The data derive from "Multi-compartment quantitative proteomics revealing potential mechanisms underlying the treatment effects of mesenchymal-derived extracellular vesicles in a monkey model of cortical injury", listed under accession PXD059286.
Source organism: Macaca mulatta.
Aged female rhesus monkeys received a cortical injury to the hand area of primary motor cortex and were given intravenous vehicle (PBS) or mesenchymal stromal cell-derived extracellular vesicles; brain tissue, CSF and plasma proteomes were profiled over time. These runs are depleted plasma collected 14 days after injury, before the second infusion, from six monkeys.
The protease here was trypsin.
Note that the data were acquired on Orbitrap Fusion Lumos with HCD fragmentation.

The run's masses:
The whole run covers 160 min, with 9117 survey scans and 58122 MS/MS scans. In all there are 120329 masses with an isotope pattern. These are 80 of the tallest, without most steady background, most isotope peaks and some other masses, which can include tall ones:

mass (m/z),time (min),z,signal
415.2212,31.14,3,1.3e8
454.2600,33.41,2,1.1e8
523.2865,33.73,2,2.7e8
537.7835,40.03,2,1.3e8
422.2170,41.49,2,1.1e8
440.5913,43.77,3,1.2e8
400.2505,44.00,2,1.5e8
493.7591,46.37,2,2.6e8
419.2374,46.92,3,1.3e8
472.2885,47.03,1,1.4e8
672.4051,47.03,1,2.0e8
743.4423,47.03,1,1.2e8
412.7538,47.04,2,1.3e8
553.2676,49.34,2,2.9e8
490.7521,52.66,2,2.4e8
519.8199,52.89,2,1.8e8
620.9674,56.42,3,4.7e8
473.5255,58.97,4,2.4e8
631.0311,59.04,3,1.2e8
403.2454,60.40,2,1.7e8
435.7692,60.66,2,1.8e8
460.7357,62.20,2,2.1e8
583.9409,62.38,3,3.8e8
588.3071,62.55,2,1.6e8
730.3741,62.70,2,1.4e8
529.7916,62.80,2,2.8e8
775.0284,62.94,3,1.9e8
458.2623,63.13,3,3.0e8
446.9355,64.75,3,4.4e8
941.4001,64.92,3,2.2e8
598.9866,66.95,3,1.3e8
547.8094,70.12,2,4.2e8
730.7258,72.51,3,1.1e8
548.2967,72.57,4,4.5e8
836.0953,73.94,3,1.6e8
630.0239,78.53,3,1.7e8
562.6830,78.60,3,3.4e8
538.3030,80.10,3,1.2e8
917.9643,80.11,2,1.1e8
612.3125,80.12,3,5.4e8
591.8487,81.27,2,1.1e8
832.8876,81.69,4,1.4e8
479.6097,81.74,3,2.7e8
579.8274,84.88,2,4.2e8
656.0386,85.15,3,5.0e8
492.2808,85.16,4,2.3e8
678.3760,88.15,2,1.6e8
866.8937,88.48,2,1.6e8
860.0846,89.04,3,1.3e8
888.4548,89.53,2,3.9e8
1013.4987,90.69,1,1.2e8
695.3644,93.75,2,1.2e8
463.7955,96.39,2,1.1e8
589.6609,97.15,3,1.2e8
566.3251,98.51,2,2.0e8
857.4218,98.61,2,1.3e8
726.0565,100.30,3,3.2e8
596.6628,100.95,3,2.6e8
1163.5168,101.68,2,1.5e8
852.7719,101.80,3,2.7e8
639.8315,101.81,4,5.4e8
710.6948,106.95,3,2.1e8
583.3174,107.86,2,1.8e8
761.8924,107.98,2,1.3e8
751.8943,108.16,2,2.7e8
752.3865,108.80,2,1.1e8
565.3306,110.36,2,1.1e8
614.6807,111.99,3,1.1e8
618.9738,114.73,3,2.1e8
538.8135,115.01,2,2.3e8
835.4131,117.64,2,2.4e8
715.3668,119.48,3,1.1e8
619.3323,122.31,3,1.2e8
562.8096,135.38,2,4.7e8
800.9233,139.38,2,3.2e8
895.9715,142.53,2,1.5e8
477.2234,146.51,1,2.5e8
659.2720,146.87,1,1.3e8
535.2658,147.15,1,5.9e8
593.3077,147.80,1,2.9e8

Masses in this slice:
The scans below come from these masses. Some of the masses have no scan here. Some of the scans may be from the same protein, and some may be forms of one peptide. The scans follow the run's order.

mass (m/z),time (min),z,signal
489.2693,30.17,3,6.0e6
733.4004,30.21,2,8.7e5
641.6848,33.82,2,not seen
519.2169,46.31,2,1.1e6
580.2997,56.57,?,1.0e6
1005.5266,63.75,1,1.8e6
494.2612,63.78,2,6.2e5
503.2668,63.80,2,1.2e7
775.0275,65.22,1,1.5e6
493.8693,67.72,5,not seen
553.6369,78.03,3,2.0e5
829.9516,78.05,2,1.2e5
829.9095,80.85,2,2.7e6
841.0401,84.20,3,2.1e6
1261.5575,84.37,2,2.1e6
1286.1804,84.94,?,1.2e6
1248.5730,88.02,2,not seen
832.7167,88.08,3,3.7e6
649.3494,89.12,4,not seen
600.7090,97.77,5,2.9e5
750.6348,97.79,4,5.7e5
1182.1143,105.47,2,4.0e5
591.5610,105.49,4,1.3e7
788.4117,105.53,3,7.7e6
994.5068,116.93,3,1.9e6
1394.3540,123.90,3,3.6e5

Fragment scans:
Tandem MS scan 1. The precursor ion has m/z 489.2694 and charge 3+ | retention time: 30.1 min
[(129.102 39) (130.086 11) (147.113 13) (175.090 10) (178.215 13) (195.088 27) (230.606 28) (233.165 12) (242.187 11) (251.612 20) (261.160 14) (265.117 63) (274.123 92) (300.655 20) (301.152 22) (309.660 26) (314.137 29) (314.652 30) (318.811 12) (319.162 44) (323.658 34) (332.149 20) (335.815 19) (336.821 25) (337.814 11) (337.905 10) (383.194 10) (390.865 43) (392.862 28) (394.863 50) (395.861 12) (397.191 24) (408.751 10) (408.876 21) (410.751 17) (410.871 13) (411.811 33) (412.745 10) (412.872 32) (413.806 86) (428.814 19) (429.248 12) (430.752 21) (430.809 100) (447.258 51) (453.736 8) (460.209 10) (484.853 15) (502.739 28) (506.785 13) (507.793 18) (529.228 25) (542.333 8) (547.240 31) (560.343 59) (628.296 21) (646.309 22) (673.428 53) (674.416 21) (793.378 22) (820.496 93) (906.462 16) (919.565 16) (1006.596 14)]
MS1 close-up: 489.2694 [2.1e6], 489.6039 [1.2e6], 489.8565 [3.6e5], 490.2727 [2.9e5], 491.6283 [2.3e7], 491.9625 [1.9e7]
Possible identities:
- HGHQSVFLIKGDK, secure, 99%
Source protein: Hemopexin (EGK_06541, G7NE15)
Fragment annotation: 147.11 is y1; 319.16 is y3; 447.26 is y4; 560.34 is y5; 673.43 is y6; 820.50 is y7; 410.75 is y7++; 919.57 is y8; 1006.60 is y9; 195.09 is b2; 332.15 is b3; 460.21 is b4; 230.61 is b4++; 547.24 is b5; 274.12 is b5++; 646.31 is b6; 323.66 is b6++; 793.38 is b7; 397.19 is b7++; 906.46 is b8; 453.74 is b8++; 129.10 is y1-H2O; 130.09 is y1-NH3; 301.15 is y3-H2O; 429.25 is y4-H2O; 542.33 is y5-H2O; 314.14 is b3-H2O; 529.23 is b5-H2O; 265.12 is b5-H2O++; 628.30 is b6-H2O; 314.65 is b6-H2O++; 233.17 is int(FL-CO); 242.19 is int(IK); 261.16 is int(FL)

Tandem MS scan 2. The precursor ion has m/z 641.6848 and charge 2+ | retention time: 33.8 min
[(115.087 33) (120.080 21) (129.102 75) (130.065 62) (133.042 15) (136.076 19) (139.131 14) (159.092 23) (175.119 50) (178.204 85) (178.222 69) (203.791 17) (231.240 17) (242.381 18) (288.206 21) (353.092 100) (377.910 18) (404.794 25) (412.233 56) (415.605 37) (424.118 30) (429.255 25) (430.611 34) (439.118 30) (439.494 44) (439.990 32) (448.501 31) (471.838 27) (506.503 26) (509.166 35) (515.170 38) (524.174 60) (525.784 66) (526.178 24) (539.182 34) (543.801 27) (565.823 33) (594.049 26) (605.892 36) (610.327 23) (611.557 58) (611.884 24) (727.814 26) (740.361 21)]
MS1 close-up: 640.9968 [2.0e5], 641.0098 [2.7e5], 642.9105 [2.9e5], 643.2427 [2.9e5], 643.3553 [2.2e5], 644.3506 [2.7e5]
Possible identities: none found

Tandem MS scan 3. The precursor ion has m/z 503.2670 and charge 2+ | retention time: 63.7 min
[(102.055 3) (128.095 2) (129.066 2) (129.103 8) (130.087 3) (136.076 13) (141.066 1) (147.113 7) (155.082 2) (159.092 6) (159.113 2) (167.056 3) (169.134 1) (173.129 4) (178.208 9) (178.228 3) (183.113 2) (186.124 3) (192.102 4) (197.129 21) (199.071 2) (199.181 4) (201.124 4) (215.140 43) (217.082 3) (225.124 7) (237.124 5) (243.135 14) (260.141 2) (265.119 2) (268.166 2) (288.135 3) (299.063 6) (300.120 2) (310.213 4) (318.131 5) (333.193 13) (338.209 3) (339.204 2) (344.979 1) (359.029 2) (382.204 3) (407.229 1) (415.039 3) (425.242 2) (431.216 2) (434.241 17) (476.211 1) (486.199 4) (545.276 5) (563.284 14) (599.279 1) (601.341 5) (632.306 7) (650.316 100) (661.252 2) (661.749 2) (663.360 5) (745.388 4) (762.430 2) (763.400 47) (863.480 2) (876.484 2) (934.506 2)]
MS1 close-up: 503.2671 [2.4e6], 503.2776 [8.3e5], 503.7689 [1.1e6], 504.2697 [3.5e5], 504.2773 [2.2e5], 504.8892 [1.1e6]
Possible identities:
- ELISETWK, secure, 99%
Source protein: Hemopexin (EGK_06541, G7NE15)
Fragment annotation: 147.11 is y1; 333.19 is y2; 434.24 is y3; 563.28 is y4; 650.32 is y5; 763.40 is y6; 382.20 is y6++; 876.48 is y7; 243.14 is b2; 129.10 is y1-H2O; 130.09 is y1-NH3; 545.28 is y4-H2O; 632.31 is y5-H2O; 745.39 is y6-H2O; 225.12 is b2-H2O; 338.21 is b3-H2O; 425.24 is b4-H2O; 102.06 is a1; 215.14 is a2; 173.13 is int(IS-CO); 183.11 is int(IS-H2O); 199.07 is int(SE-H2O); 201.12 is int(IS); 217.08 is int(SE); 260.14 is int(TW-CO); 288.14 is int(TW); 300.12 is int(SET-H2O); 318.13 is int(SET); 431.22 is int(ISET); 159.09 is Imm-W

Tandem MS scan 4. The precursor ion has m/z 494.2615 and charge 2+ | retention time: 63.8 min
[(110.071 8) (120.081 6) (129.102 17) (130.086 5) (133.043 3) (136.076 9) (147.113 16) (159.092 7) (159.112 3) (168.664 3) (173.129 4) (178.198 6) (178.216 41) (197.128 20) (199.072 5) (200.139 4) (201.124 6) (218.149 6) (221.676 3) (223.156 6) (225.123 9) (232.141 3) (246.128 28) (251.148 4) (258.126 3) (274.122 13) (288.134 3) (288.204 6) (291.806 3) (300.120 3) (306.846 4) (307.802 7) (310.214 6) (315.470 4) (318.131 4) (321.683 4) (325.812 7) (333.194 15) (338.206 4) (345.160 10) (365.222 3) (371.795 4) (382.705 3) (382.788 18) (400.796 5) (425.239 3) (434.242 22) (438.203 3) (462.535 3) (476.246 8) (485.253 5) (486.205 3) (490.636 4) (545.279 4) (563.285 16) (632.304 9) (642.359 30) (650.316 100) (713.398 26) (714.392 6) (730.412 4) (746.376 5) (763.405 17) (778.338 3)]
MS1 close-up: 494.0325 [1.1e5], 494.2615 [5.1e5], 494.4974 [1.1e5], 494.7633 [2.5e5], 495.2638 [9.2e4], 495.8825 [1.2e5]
Relative to scan 3, the neutral mass is about 18.01 Da lighter. Recurring here: that scan's y1, y2, y3, y4, y5 and y6. Moved by the same mass: scan 3's b2 to 225.12.
Possible identities:
- (-18.01)-ELISETWK, favoured, 75%
Source protein: Hemopexin (EGK_06541, G7NE15), if the peptide is right
Fragment annotation: 147.11 is y1; 333.19 is y2; 434.24 is y3; 563.29 is y4; 650.32 is y5; 763.41 is y6; 225.12 is b2; 338.21 is b3; 425.24 is b4; 129.10 is y1-H2O; 130.09 is y1-NH3; 545.28 is y4-H2O; 632.30 is y5-H2O; 746.38 is y6-NH3; 197.13 is a2; 310.21 is a3; 485.25 is precursor-H2O++; 173.13 is int(IS-CO); 201.12 is int(IS); 288.13 is int(TW); 300.12 is int(SET-H2O); 318.13 is int(SET); 159.09 is Imm-W

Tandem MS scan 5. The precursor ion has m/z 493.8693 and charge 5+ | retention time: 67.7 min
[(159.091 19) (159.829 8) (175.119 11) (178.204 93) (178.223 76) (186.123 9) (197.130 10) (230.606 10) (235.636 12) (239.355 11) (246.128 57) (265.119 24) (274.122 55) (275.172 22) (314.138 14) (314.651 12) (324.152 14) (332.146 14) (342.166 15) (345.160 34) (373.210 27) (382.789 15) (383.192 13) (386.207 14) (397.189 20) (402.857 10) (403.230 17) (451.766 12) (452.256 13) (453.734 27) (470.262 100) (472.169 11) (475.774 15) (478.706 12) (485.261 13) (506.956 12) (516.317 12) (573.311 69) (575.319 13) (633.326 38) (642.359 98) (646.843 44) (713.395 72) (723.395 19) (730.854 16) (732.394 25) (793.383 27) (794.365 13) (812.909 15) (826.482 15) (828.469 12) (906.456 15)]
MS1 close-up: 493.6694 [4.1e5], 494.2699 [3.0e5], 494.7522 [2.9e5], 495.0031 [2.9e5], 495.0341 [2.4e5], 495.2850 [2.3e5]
Possible identities:
- HGHQSVFLIKGDKVWVYPPEK picked at isotope +1, secure, 99%
Source protein: Hemopexin (EGK_06541, G7NE15)
Fragment annotation: 373.21 is y3; 470.26 is y4; 235.64 is y4++; 633.33 is y5; 732.39 is y6; 573.31 is y9++; 723.40 is y12++; 332.15 is b3; 230.61 is b4++; 274.12 is b5++; 793.38 is b7; 397.19 is b7++; 906.46 is b8; 453.73 is b8++; 452.26 is y4-H2O; 314.14 is b3-H2O; 265.12 is b5-H2O++; 314.65 is b6-H2O++; 159.09 is Imm-W

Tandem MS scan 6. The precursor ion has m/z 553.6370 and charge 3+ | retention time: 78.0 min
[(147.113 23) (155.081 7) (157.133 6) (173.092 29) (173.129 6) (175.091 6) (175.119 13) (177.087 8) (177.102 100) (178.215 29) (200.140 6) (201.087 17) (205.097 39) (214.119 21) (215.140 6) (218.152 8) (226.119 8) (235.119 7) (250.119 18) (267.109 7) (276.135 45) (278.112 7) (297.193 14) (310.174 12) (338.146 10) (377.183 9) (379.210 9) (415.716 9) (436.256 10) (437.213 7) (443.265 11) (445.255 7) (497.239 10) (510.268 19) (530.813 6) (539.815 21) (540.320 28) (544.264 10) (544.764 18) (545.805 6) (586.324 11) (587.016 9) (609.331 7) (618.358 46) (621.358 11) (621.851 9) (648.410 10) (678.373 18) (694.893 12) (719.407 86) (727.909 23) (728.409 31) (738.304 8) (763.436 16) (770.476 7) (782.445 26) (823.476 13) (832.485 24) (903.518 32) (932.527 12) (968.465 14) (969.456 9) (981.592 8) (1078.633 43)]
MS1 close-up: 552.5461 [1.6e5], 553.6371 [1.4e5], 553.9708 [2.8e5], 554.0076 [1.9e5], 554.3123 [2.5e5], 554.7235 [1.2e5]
Possible identities:
- GFVNYPAKPVLYYK, secure, 99%
Source protein: Beta-2-glycoprotein 1 (EGK_08894, G7NJA8)
Fragment annotation: 147.11 is y1; 310.17 is y2; 586.32 is y4; 782.45 is y6; 1078.63 is y9; 539.82 is y9++; 621.36 is y10++; 678.37 is y11++; 727.91 is y12++; 205.10 is b2; 177.10 is a2; 297.19 is int(PAK); 377.18 is int(VNY); 540.32 is y9++ 13C; 728.41 is y12++ 13C

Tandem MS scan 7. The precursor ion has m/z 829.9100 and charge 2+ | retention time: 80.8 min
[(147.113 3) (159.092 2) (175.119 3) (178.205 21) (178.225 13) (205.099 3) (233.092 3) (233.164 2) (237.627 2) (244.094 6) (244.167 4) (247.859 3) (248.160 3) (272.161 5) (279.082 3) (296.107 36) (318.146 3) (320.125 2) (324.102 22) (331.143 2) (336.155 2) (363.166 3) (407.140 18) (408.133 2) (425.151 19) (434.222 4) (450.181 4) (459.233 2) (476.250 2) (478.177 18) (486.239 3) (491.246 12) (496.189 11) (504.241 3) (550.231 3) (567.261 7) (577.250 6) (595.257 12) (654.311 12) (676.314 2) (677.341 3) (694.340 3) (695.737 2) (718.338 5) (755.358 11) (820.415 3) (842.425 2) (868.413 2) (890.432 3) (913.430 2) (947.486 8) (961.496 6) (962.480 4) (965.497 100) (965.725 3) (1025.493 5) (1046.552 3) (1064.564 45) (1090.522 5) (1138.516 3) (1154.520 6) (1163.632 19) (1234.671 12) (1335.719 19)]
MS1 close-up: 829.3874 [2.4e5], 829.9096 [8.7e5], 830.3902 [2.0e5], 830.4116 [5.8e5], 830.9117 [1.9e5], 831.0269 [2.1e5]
Possible identities:
- C(+57.02)YTAVVPLTYGGETK, secure, 99%
Source protein: Joining chain of multimeric IgA and IgM (JCHAIN, A0A5F7ZI29)
Fragment annotation: 147.11 is y1; 248.16 is y2; 434.22 is y4; 491.25 is y5; 654.31 is y6; 755.36 is y7; 965.50 is y9; 1064.56 is y10; 1163.63 is y11; 1234.67 is y12; 1335.72 is y13; 324.10 is b2; 425.15 is b3; 496.19 is b4; 595.26 is b5; 947.49 is y9-H2O; 1046.55 is y10-H2O; 407.14 is b3-H2O; 478.18 is b4-H2O; 577.25 is b5-H2O; 676.31 is b6-H2O; 296.11 is a2; 567.26 is a5; 244.09 is int(GGE); 272.16 is int(TAV); 318.15 is int(YTA-H2O); 336.16 is int(YTA)

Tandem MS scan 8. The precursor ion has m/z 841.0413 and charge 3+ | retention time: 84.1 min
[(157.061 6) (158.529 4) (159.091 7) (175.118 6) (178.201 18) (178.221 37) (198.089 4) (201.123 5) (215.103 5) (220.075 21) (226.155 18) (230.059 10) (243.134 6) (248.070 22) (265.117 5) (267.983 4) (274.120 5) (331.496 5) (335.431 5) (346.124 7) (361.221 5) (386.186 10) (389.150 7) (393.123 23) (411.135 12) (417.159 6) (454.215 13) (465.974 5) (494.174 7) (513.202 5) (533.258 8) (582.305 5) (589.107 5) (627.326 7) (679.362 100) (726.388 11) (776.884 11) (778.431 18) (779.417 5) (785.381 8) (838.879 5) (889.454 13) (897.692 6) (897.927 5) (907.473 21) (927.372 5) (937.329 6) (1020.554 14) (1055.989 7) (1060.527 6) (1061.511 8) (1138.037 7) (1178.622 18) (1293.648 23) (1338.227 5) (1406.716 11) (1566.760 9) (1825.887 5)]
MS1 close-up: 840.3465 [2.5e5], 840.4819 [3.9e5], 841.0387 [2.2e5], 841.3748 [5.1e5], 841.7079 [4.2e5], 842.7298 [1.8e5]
Possible identities:
- C(+57.02)SYTEDAQC(+57.02)IDGTIEVPKC(+57.02)FK, secure, 99%
Source protein: Beta-2-glycoprotein 1 (EGK_08894, G7NJA8)
Fragment annotation: 454.22 is y3; 582.31 is y4; 679.36 is y5; 778.43 is y6; 907.47 is y7; 1020.55 is y8; 1178.62 is y10; 1293.65 is y11; 1406.72 is y12; 1566.76 is y13; 1055.99 is y18++; 248.07 is b2; 411.14 is b3; 889.45 is y7-H2O; 230.06 is b2-H2O; 393.12 is b3-H2O; 494.17 is b4-H2O; 937.33 is b8-H2O; 220.08 is a2; 226.16 is int(PK); 243.13 is int(IE); 265.12 is int(YT); 274.12 is int(C(+57.02)I); 346.12 is int(TED); 386.19 is int(PKC(+57.02)); 389.15 is int(C(+57.02)ID); 417.16 is int(TEDA)

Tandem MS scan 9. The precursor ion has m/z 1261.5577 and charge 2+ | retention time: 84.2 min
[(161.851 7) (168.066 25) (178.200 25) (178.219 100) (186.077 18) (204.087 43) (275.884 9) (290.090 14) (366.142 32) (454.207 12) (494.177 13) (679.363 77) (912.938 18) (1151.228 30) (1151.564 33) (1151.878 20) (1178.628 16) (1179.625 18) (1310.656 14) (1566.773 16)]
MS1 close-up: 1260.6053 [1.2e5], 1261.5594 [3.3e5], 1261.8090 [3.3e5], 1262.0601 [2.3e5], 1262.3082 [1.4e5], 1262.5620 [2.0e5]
Possible identities:
- C(+57.02)SYTEDAQC(+57.02)IDGTIEVPKC(+57.02)FK picked at isotope +1, uncertain, 60%
Source protein: Beta-2-glycoprotein 1 (EGK_08894, G7NJA8), if the peptide is right
Fragment annotation: 454.21 is y3; 679.36 is y5; 1178.63 is y10; 1566.77 is y13; 494.18 is b4-H2O; 1179.63 is y10 13C

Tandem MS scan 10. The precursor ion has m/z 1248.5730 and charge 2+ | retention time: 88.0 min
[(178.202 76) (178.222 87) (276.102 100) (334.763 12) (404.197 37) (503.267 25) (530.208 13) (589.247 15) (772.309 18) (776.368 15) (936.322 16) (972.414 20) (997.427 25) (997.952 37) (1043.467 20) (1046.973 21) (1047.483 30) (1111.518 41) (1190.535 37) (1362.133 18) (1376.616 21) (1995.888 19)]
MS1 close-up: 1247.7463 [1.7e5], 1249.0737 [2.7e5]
Possible identities:
- C(+39.99)FKEHSSLAFWKTDASDVKPC(+57.02), outside chance, 35%
Source protein: Beta-2-glycoprotein 1 (EGK_08894, G7NJA8), if the peptide is right
Fragment annotation: 276.10 is y2; 404.20 is y3; 503.27 is y4; 776.37 is y7; 772.31 is b6; 972.41 is b8; 1043.47 is b9; 1190.54 is b10; 1376.62 is b11; 997.43 is b17++; 1046.97 is b18++; 530.21 is b4-H2O; 1047.48 is b18++ 13C

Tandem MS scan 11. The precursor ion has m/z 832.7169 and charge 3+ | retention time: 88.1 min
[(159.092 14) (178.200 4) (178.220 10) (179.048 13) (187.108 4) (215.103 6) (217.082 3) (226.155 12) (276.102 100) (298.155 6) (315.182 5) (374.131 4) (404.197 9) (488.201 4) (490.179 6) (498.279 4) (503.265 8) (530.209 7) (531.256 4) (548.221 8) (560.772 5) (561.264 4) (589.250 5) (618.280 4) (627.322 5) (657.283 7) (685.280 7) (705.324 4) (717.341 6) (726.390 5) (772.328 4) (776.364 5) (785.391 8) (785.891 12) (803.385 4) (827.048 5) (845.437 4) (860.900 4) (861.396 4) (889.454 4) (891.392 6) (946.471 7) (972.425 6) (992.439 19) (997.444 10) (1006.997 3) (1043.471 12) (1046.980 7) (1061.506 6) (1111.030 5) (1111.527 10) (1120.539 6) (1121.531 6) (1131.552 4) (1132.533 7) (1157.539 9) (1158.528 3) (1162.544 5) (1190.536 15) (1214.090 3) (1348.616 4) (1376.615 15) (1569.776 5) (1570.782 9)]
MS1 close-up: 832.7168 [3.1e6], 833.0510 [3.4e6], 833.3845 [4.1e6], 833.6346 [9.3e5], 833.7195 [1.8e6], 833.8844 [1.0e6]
Possible identities:
- C(+39.99)FKEHSSLAFWKTDASDVKPC(+57.02), favoured, 70%
Source protein: Beta-2-glycoprotein 1 (EGK_08894, G7NJA8), if the peptide is right
Fragment annotation: 179.05 is y1; 276.10 is y2; 404.20 is y3; 503.27 is y4; 705.32 is y6; 776.36 is y7; 891.39 is y8; 992.44 is y9; 1120.54 is y10; 560.77 is y10++; 548.22 is b4; 685.28 is b5; 972.43 is b8; 1043.47 is b9; 1190.54 is b10; 1376.62 is b11; 803.39 is b13++; 860.90 is b14++; 997.44 is b17++; 1046.98 is b18++; 1111.03 is b19++; 530.21 is b4-H2O; 657.28 is a5; 1162.54 is a10; 1348.62 is a11; 827.05 is precursor-NH3+++; 187.11 is int(DV-CO); 215.10 is int(DV); 217.08 is int(TD); 226.16 is int(KP); 315.18 is int(WK); 531.26 is int(WKTD); 159.09 is Imm-W; 861.40 is b14++ 13C; 1111.53 is b19++ 13C

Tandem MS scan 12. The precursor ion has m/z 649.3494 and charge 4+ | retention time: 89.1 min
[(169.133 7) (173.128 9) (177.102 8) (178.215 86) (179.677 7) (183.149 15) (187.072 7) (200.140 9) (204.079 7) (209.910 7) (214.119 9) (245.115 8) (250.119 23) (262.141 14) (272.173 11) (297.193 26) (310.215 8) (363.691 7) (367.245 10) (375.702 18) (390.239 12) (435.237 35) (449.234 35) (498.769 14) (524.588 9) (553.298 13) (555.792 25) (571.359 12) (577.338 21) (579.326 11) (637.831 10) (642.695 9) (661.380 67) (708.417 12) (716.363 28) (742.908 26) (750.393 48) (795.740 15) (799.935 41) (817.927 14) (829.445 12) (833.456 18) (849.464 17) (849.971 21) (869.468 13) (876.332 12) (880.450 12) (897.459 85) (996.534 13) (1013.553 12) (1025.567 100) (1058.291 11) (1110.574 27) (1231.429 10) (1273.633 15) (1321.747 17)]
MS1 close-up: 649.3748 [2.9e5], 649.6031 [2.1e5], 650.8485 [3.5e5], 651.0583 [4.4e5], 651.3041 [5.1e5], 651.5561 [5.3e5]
Possible identities:
- PLRPDNGFVNYPAKPVLYYKDK, secure, 99%
Source protein: Beta-2-glycoprotein 1 (EGK_08894, G7NJA8)
Fragment annotation: 262.14 is y2; 390.24 is y3; 553.30 is y4; 716.36 is y5; 829.45 is y6; 1025.57 is y8; 577.34 is y9++; 1321.75 is y11; 661.38 is y11++; 742.91 is y12++; 799.94 is y13++; 849.46 is y14++; 367.25 is b3; 579.33 is b5; 750.39 is b7; 375.70 is b7++; 897.46 is b8; 449.23 is b8++; 996.53 is b9; 498.77 is b9++; 1110.57 is b10; 555.79 is b10++; 1273.63 is b11; 245.12 is y2-NH3; 183.15 is a2; 869.47 is a8; 200.14 is int(AK); 214.12 is int(VN); 297.19 is int(PAK); 310.22 is int(PVL); 849.97 is y14++ 13C

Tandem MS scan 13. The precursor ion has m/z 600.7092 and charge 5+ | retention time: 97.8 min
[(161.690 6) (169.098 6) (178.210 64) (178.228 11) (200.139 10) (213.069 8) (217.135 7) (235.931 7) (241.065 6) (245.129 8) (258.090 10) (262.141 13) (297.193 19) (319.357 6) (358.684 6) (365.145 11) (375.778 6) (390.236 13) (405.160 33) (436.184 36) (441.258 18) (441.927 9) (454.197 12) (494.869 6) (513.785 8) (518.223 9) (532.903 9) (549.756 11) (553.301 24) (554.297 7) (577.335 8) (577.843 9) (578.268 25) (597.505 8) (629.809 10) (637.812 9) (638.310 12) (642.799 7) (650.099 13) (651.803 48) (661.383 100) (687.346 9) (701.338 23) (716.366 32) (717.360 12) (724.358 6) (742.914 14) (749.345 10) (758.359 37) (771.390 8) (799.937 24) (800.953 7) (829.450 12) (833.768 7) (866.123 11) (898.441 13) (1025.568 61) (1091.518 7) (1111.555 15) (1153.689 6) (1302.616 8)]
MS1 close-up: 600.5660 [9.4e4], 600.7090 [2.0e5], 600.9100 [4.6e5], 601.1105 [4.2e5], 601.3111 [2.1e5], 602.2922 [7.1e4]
Relative to scan 12, this peptide measures about 405.14 Da heavier. The peaks in common include that scan's y4, y5, y6, y8, y9++, y11++, y12++ and y13++. Moved by the same mass, divided by the ion's charge: scan 12's b7++ to 578.27 (b10++ here), b8++ to 651.80 (b11++ here), b9++ to 701.34 (b12++ here), b10++ to 758.36 (b13++ here).
Possible identities:
- C(+57.02)PFPLRPDN(+0.98)GFVNYPAKPVLYYKDK, probable, 90%
Source protein: Beta-2-glycoprotein 1 (EGK_08894, G7NJA8)
Fragment annotation: 262.14 is y2; 390.24 is y3; 553.30 is y4; 716.37 is y5; 358.68 is y5++; 829.45 is y6; 1025.57 is y8; 577.34 is y9++; 661.38 is y11++; 441.26 is y11+++; 742.91 is y12++; 799.94 is y13++; 258.09 is b2; 405.16 is b3; 549.76 is b9++; 578.27 is b10++; 651.80 is b11++; 701.34 is b12++; 758.36 is b13++; 724.36 is b19+++; 642.80 is b11-H2O++; 749.35 is b13-H2O++; 169.10 is int(PA); 200.14 is int(AK); 217.14 is int(PF-CO); 245.13 is int(PF); 297.19 is int(PAK)

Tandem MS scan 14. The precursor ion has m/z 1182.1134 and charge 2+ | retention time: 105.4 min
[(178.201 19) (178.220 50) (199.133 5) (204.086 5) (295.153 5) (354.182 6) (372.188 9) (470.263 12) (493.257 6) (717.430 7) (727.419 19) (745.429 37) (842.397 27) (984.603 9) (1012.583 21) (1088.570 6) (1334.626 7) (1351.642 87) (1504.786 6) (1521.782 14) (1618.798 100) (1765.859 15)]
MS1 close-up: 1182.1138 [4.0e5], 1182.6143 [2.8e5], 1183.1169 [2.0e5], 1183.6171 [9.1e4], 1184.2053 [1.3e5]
Possible identities:
- LLQDKFPGIPSPLDAAVEC(+57.02)HR, probable, 90%
Source protein: Hemopexin (EGK_06541, G7NE15)
Fragment annotation: 842.40 is y7; 1351.64 is y12; 1618.80 is y15; 1765.86 is y16; 470.26 is b4; 745.43 is b6; 1012.58 is b9; 295.15 is y2-NH3; 1334.63 is y12-NH3; 727.42 is b6-H2O; 1504.79 is b14-NH3; 717.43 is a6; 372.19 is int(QDK)

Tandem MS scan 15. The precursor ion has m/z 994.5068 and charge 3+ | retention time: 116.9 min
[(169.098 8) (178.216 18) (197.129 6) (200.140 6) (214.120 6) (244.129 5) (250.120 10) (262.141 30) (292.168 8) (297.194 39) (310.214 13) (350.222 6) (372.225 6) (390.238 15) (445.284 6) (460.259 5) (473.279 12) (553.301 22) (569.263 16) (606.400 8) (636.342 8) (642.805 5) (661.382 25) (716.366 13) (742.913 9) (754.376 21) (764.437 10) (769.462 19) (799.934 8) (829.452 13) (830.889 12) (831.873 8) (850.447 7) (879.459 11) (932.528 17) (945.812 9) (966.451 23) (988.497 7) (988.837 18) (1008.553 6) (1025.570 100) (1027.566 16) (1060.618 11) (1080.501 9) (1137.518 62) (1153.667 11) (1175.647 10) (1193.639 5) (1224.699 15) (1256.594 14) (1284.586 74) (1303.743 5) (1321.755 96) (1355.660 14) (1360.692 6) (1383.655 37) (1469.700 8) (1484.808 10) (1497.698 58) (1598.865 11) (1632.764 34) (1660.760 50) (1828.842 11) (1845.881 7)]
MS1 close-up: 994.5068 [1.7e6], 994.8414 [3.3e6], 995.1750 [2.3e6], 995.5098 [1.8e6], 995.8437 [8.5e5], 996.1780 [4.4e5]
Against scan 13, the neutral mass is about 18.01 Da lighter. Recurring here: scan 13's y3, y4, y5, y6, y8, y11++, y12++ and y13++. Shifted by that mass, divided by the ion's charge: scan 13's b10++ to 569.26, b11++ to 642.81.
Possible identities:
- C(+39.99)PFPLRPDNGFVNYPAKPVLYYKDK, favoured, 65%
Source protein: Beta-2-glycoprotein 1 (EGK_08894, G7NJA8), if the peptide is right
Fragment annotation: 262.14 is y2; 390.24 is y3; 553.30 is y4; 716.37 is y5; 829.45 is y6; 1025.57 is y8; 1153.67 is y9; 1224.70 is y10; 1321.76 is y11; 661.38 is y11++; 1484.81 is y12; 742.91 is y12++; 1598.87 is y13; 799.93 is y13++; 754.38 is b6; 966.45 is b8; 1080.50 is b9; 1137.52 is b10; 569.26 is b10++; 1284.59 is b11; 642.81 is b11++; 1383.66 is b12; 1497.70 is b13; 1660.76 is b14; 830.89 is b14++; 1828.84 is b16; 1360.69 is b23++; 244.13 is y2-H2O; 372.23 is y3-H2O; 1303.74 is y11-H2O; 1256.59 is a11; 1355.66 is a12; 1469.70 is a13; 1632.76 is a14; 988.50 is precursor-H2O+++; 988.84 is precursor-NH3+++; 169.10 is int(PA); 197.13 is int(PV); 200.14 is int(AK); 214.12 is int(VN); 292.17 is int(YK); 297.19 is int(PAK); 310.21 is int(PVL); 460.26 is int(YPAK); 473.28 is int(PVLY); 606.40 is int(PAKPVL); 636.34 is int(PVLYY); 764.44 is int(PVLYYK)

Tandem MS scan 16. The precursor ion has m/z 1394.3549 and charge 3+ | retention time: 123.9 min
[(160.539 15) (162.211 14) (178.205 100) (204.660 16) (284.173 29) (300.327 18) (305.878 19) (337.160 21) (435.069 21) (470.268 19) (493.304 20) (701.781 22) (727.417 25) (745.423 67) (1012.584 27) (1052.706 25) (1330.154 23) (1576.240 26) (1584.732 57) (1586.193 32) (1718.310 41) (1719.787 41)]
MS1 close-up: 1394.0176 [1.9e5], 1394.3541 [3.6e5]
Possible identities:
- LLQDKFPGIPSPLDAAVEC(+57.02)HRGEC(+57.02)QAEGILFFQGDHK picked at isotope +1, uncertain, 60%
Source protein: Hemopexin (EGK_06541, G7NE15), if the peptide is right
Fragment annotation: 284.17 is y2; 1584.73 is y28++; 1718.31 is y31++; 745.42 is b6; 1012.58 is b9; 727.42 is b6-H2O

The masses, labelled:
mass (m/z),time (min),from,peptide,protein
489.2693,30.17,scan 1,HGHQSVFLIKGDK,Hemopexin (G7NE15)
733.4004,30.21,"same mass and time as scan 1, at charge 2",HGHQSVFLIKGDK,Hemopexin (G7NE15)
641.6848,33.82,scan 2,unassigned,-
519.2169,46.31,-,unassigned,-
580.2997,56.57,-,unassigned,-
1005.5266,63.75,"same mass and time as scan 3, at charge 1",ELISETWK,Hemopexin (G7NE15)
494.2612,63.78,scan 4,(-18.01)-ELISETWK (uncertain),"Hemopexin (G7NE15), if the peptide is right"
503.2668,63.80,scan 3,ELISETWK,Hemopexin (G7NE15)
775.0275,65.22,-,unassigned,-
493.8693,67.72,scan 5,HGHQSVFLIKGDKVWVYPPEK picked at isotope +1,Hemopexin (G7NE15)
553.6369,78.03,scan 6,GFVNYPAKPVLYYK,Beta-2-glycoprotein 1 (G7NJA8)
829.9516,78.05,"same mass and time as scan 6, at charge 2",GFVNYPAKPVLYYK,Beta-2-glycoprotein 1 (G7NJA8)
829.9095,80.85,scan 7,C(+57.02)YTAVVPLTYGGETK,JCHAIN
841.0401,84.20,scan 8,C(+57.02)SYTEDAQC(+57.02)IDGTIEVPKC(+57.02)FK,Beta-2-glycoprotein 1 (G7NJA8)
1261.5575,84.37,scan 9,C(+57.02)SYTEDAQC(+57.02)IDGTIEVPKC(+57.02)FK picked at isotope +1 (uncertain),"Beta-2-glycoprotein 1 (G7NJA8), if the peptide is right"
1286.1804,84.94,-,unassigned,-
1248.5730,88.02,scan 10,C(+39.99)FKEHSSLAFWKTDASDVKPC(+57.02) (only a guess),"Beta-2-glycoprotein 1 (G7NJA8), if the peptide is right"
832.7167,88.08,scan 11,C(+39.99)FKEHSSLAFWKTDASDVKPC(+57.02) (uncertain),"Beta-2-glycoprotein 1 (G7NJA8), if the peptide is right"
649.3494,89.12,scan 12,PLRPDNGFVNYPAKPVLYYKDK,Beta-2-glycoprotein 1 (G7NJA8)
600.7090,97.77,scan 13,C(+57.02)PFPLRPDN(+0.98)GFVNYPAKPVLYYKDK,Beta-2-glycoprotein 1 (G7NJA8)
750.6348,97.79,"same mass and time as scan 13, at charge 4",C(+57.02)PFPLRPDN(+0.98)GFVNYPAKPVLYYKDK,Beta-2-glycoprotein 1 (G7NJA8)
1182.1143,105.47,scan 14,LLQDKFPGIPSPLDAAVEC(+57.02)HR,Hemopexin (G7NE15)
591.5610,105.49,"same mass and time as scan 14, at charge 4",LLQDKFPGIPSPLDAAVEC(+57.02)HR,Hemopexin (G7NE15)
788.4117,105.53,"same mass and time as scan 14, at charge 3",LLQDKFPGIPSPLDAAVEC(+57.02)HR,Hemopexin (G7NE15)
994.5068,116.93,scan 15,C(+39.99)PFPLRPDNGFVNYPAKPVLYYKDK (uncertain),"Beta-2-glycoprotein 1 (G7NJA8), if the peptide is right"
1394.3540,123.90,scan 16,LLQDKFPGIPSPLDAAVEC(+57.02)HRGEC(+57.02)QAEGILFFQGDHK picked at isotope +1 (uncertain),"Hemopexin (G7NE15), if the peptide is right"

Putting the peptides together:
- Scans 1, 3, 5 and 14: 4 peptides of Hemopexin (EGK_06541, G7NE15). These scans cover residues 84-91, 103-123 and 131-151 of its 462 residues. Scans 4 and 16 may belong here too.
- Scans 6, 8, 12 and 13: 4 peptides of Beta-2-glycoprotein 1 (EGK_08894, G7NJA8). These scans cover residues 205-229 and 307-327 of its 345 residues. Scans 9, 10, 11 and 15 may belong here too.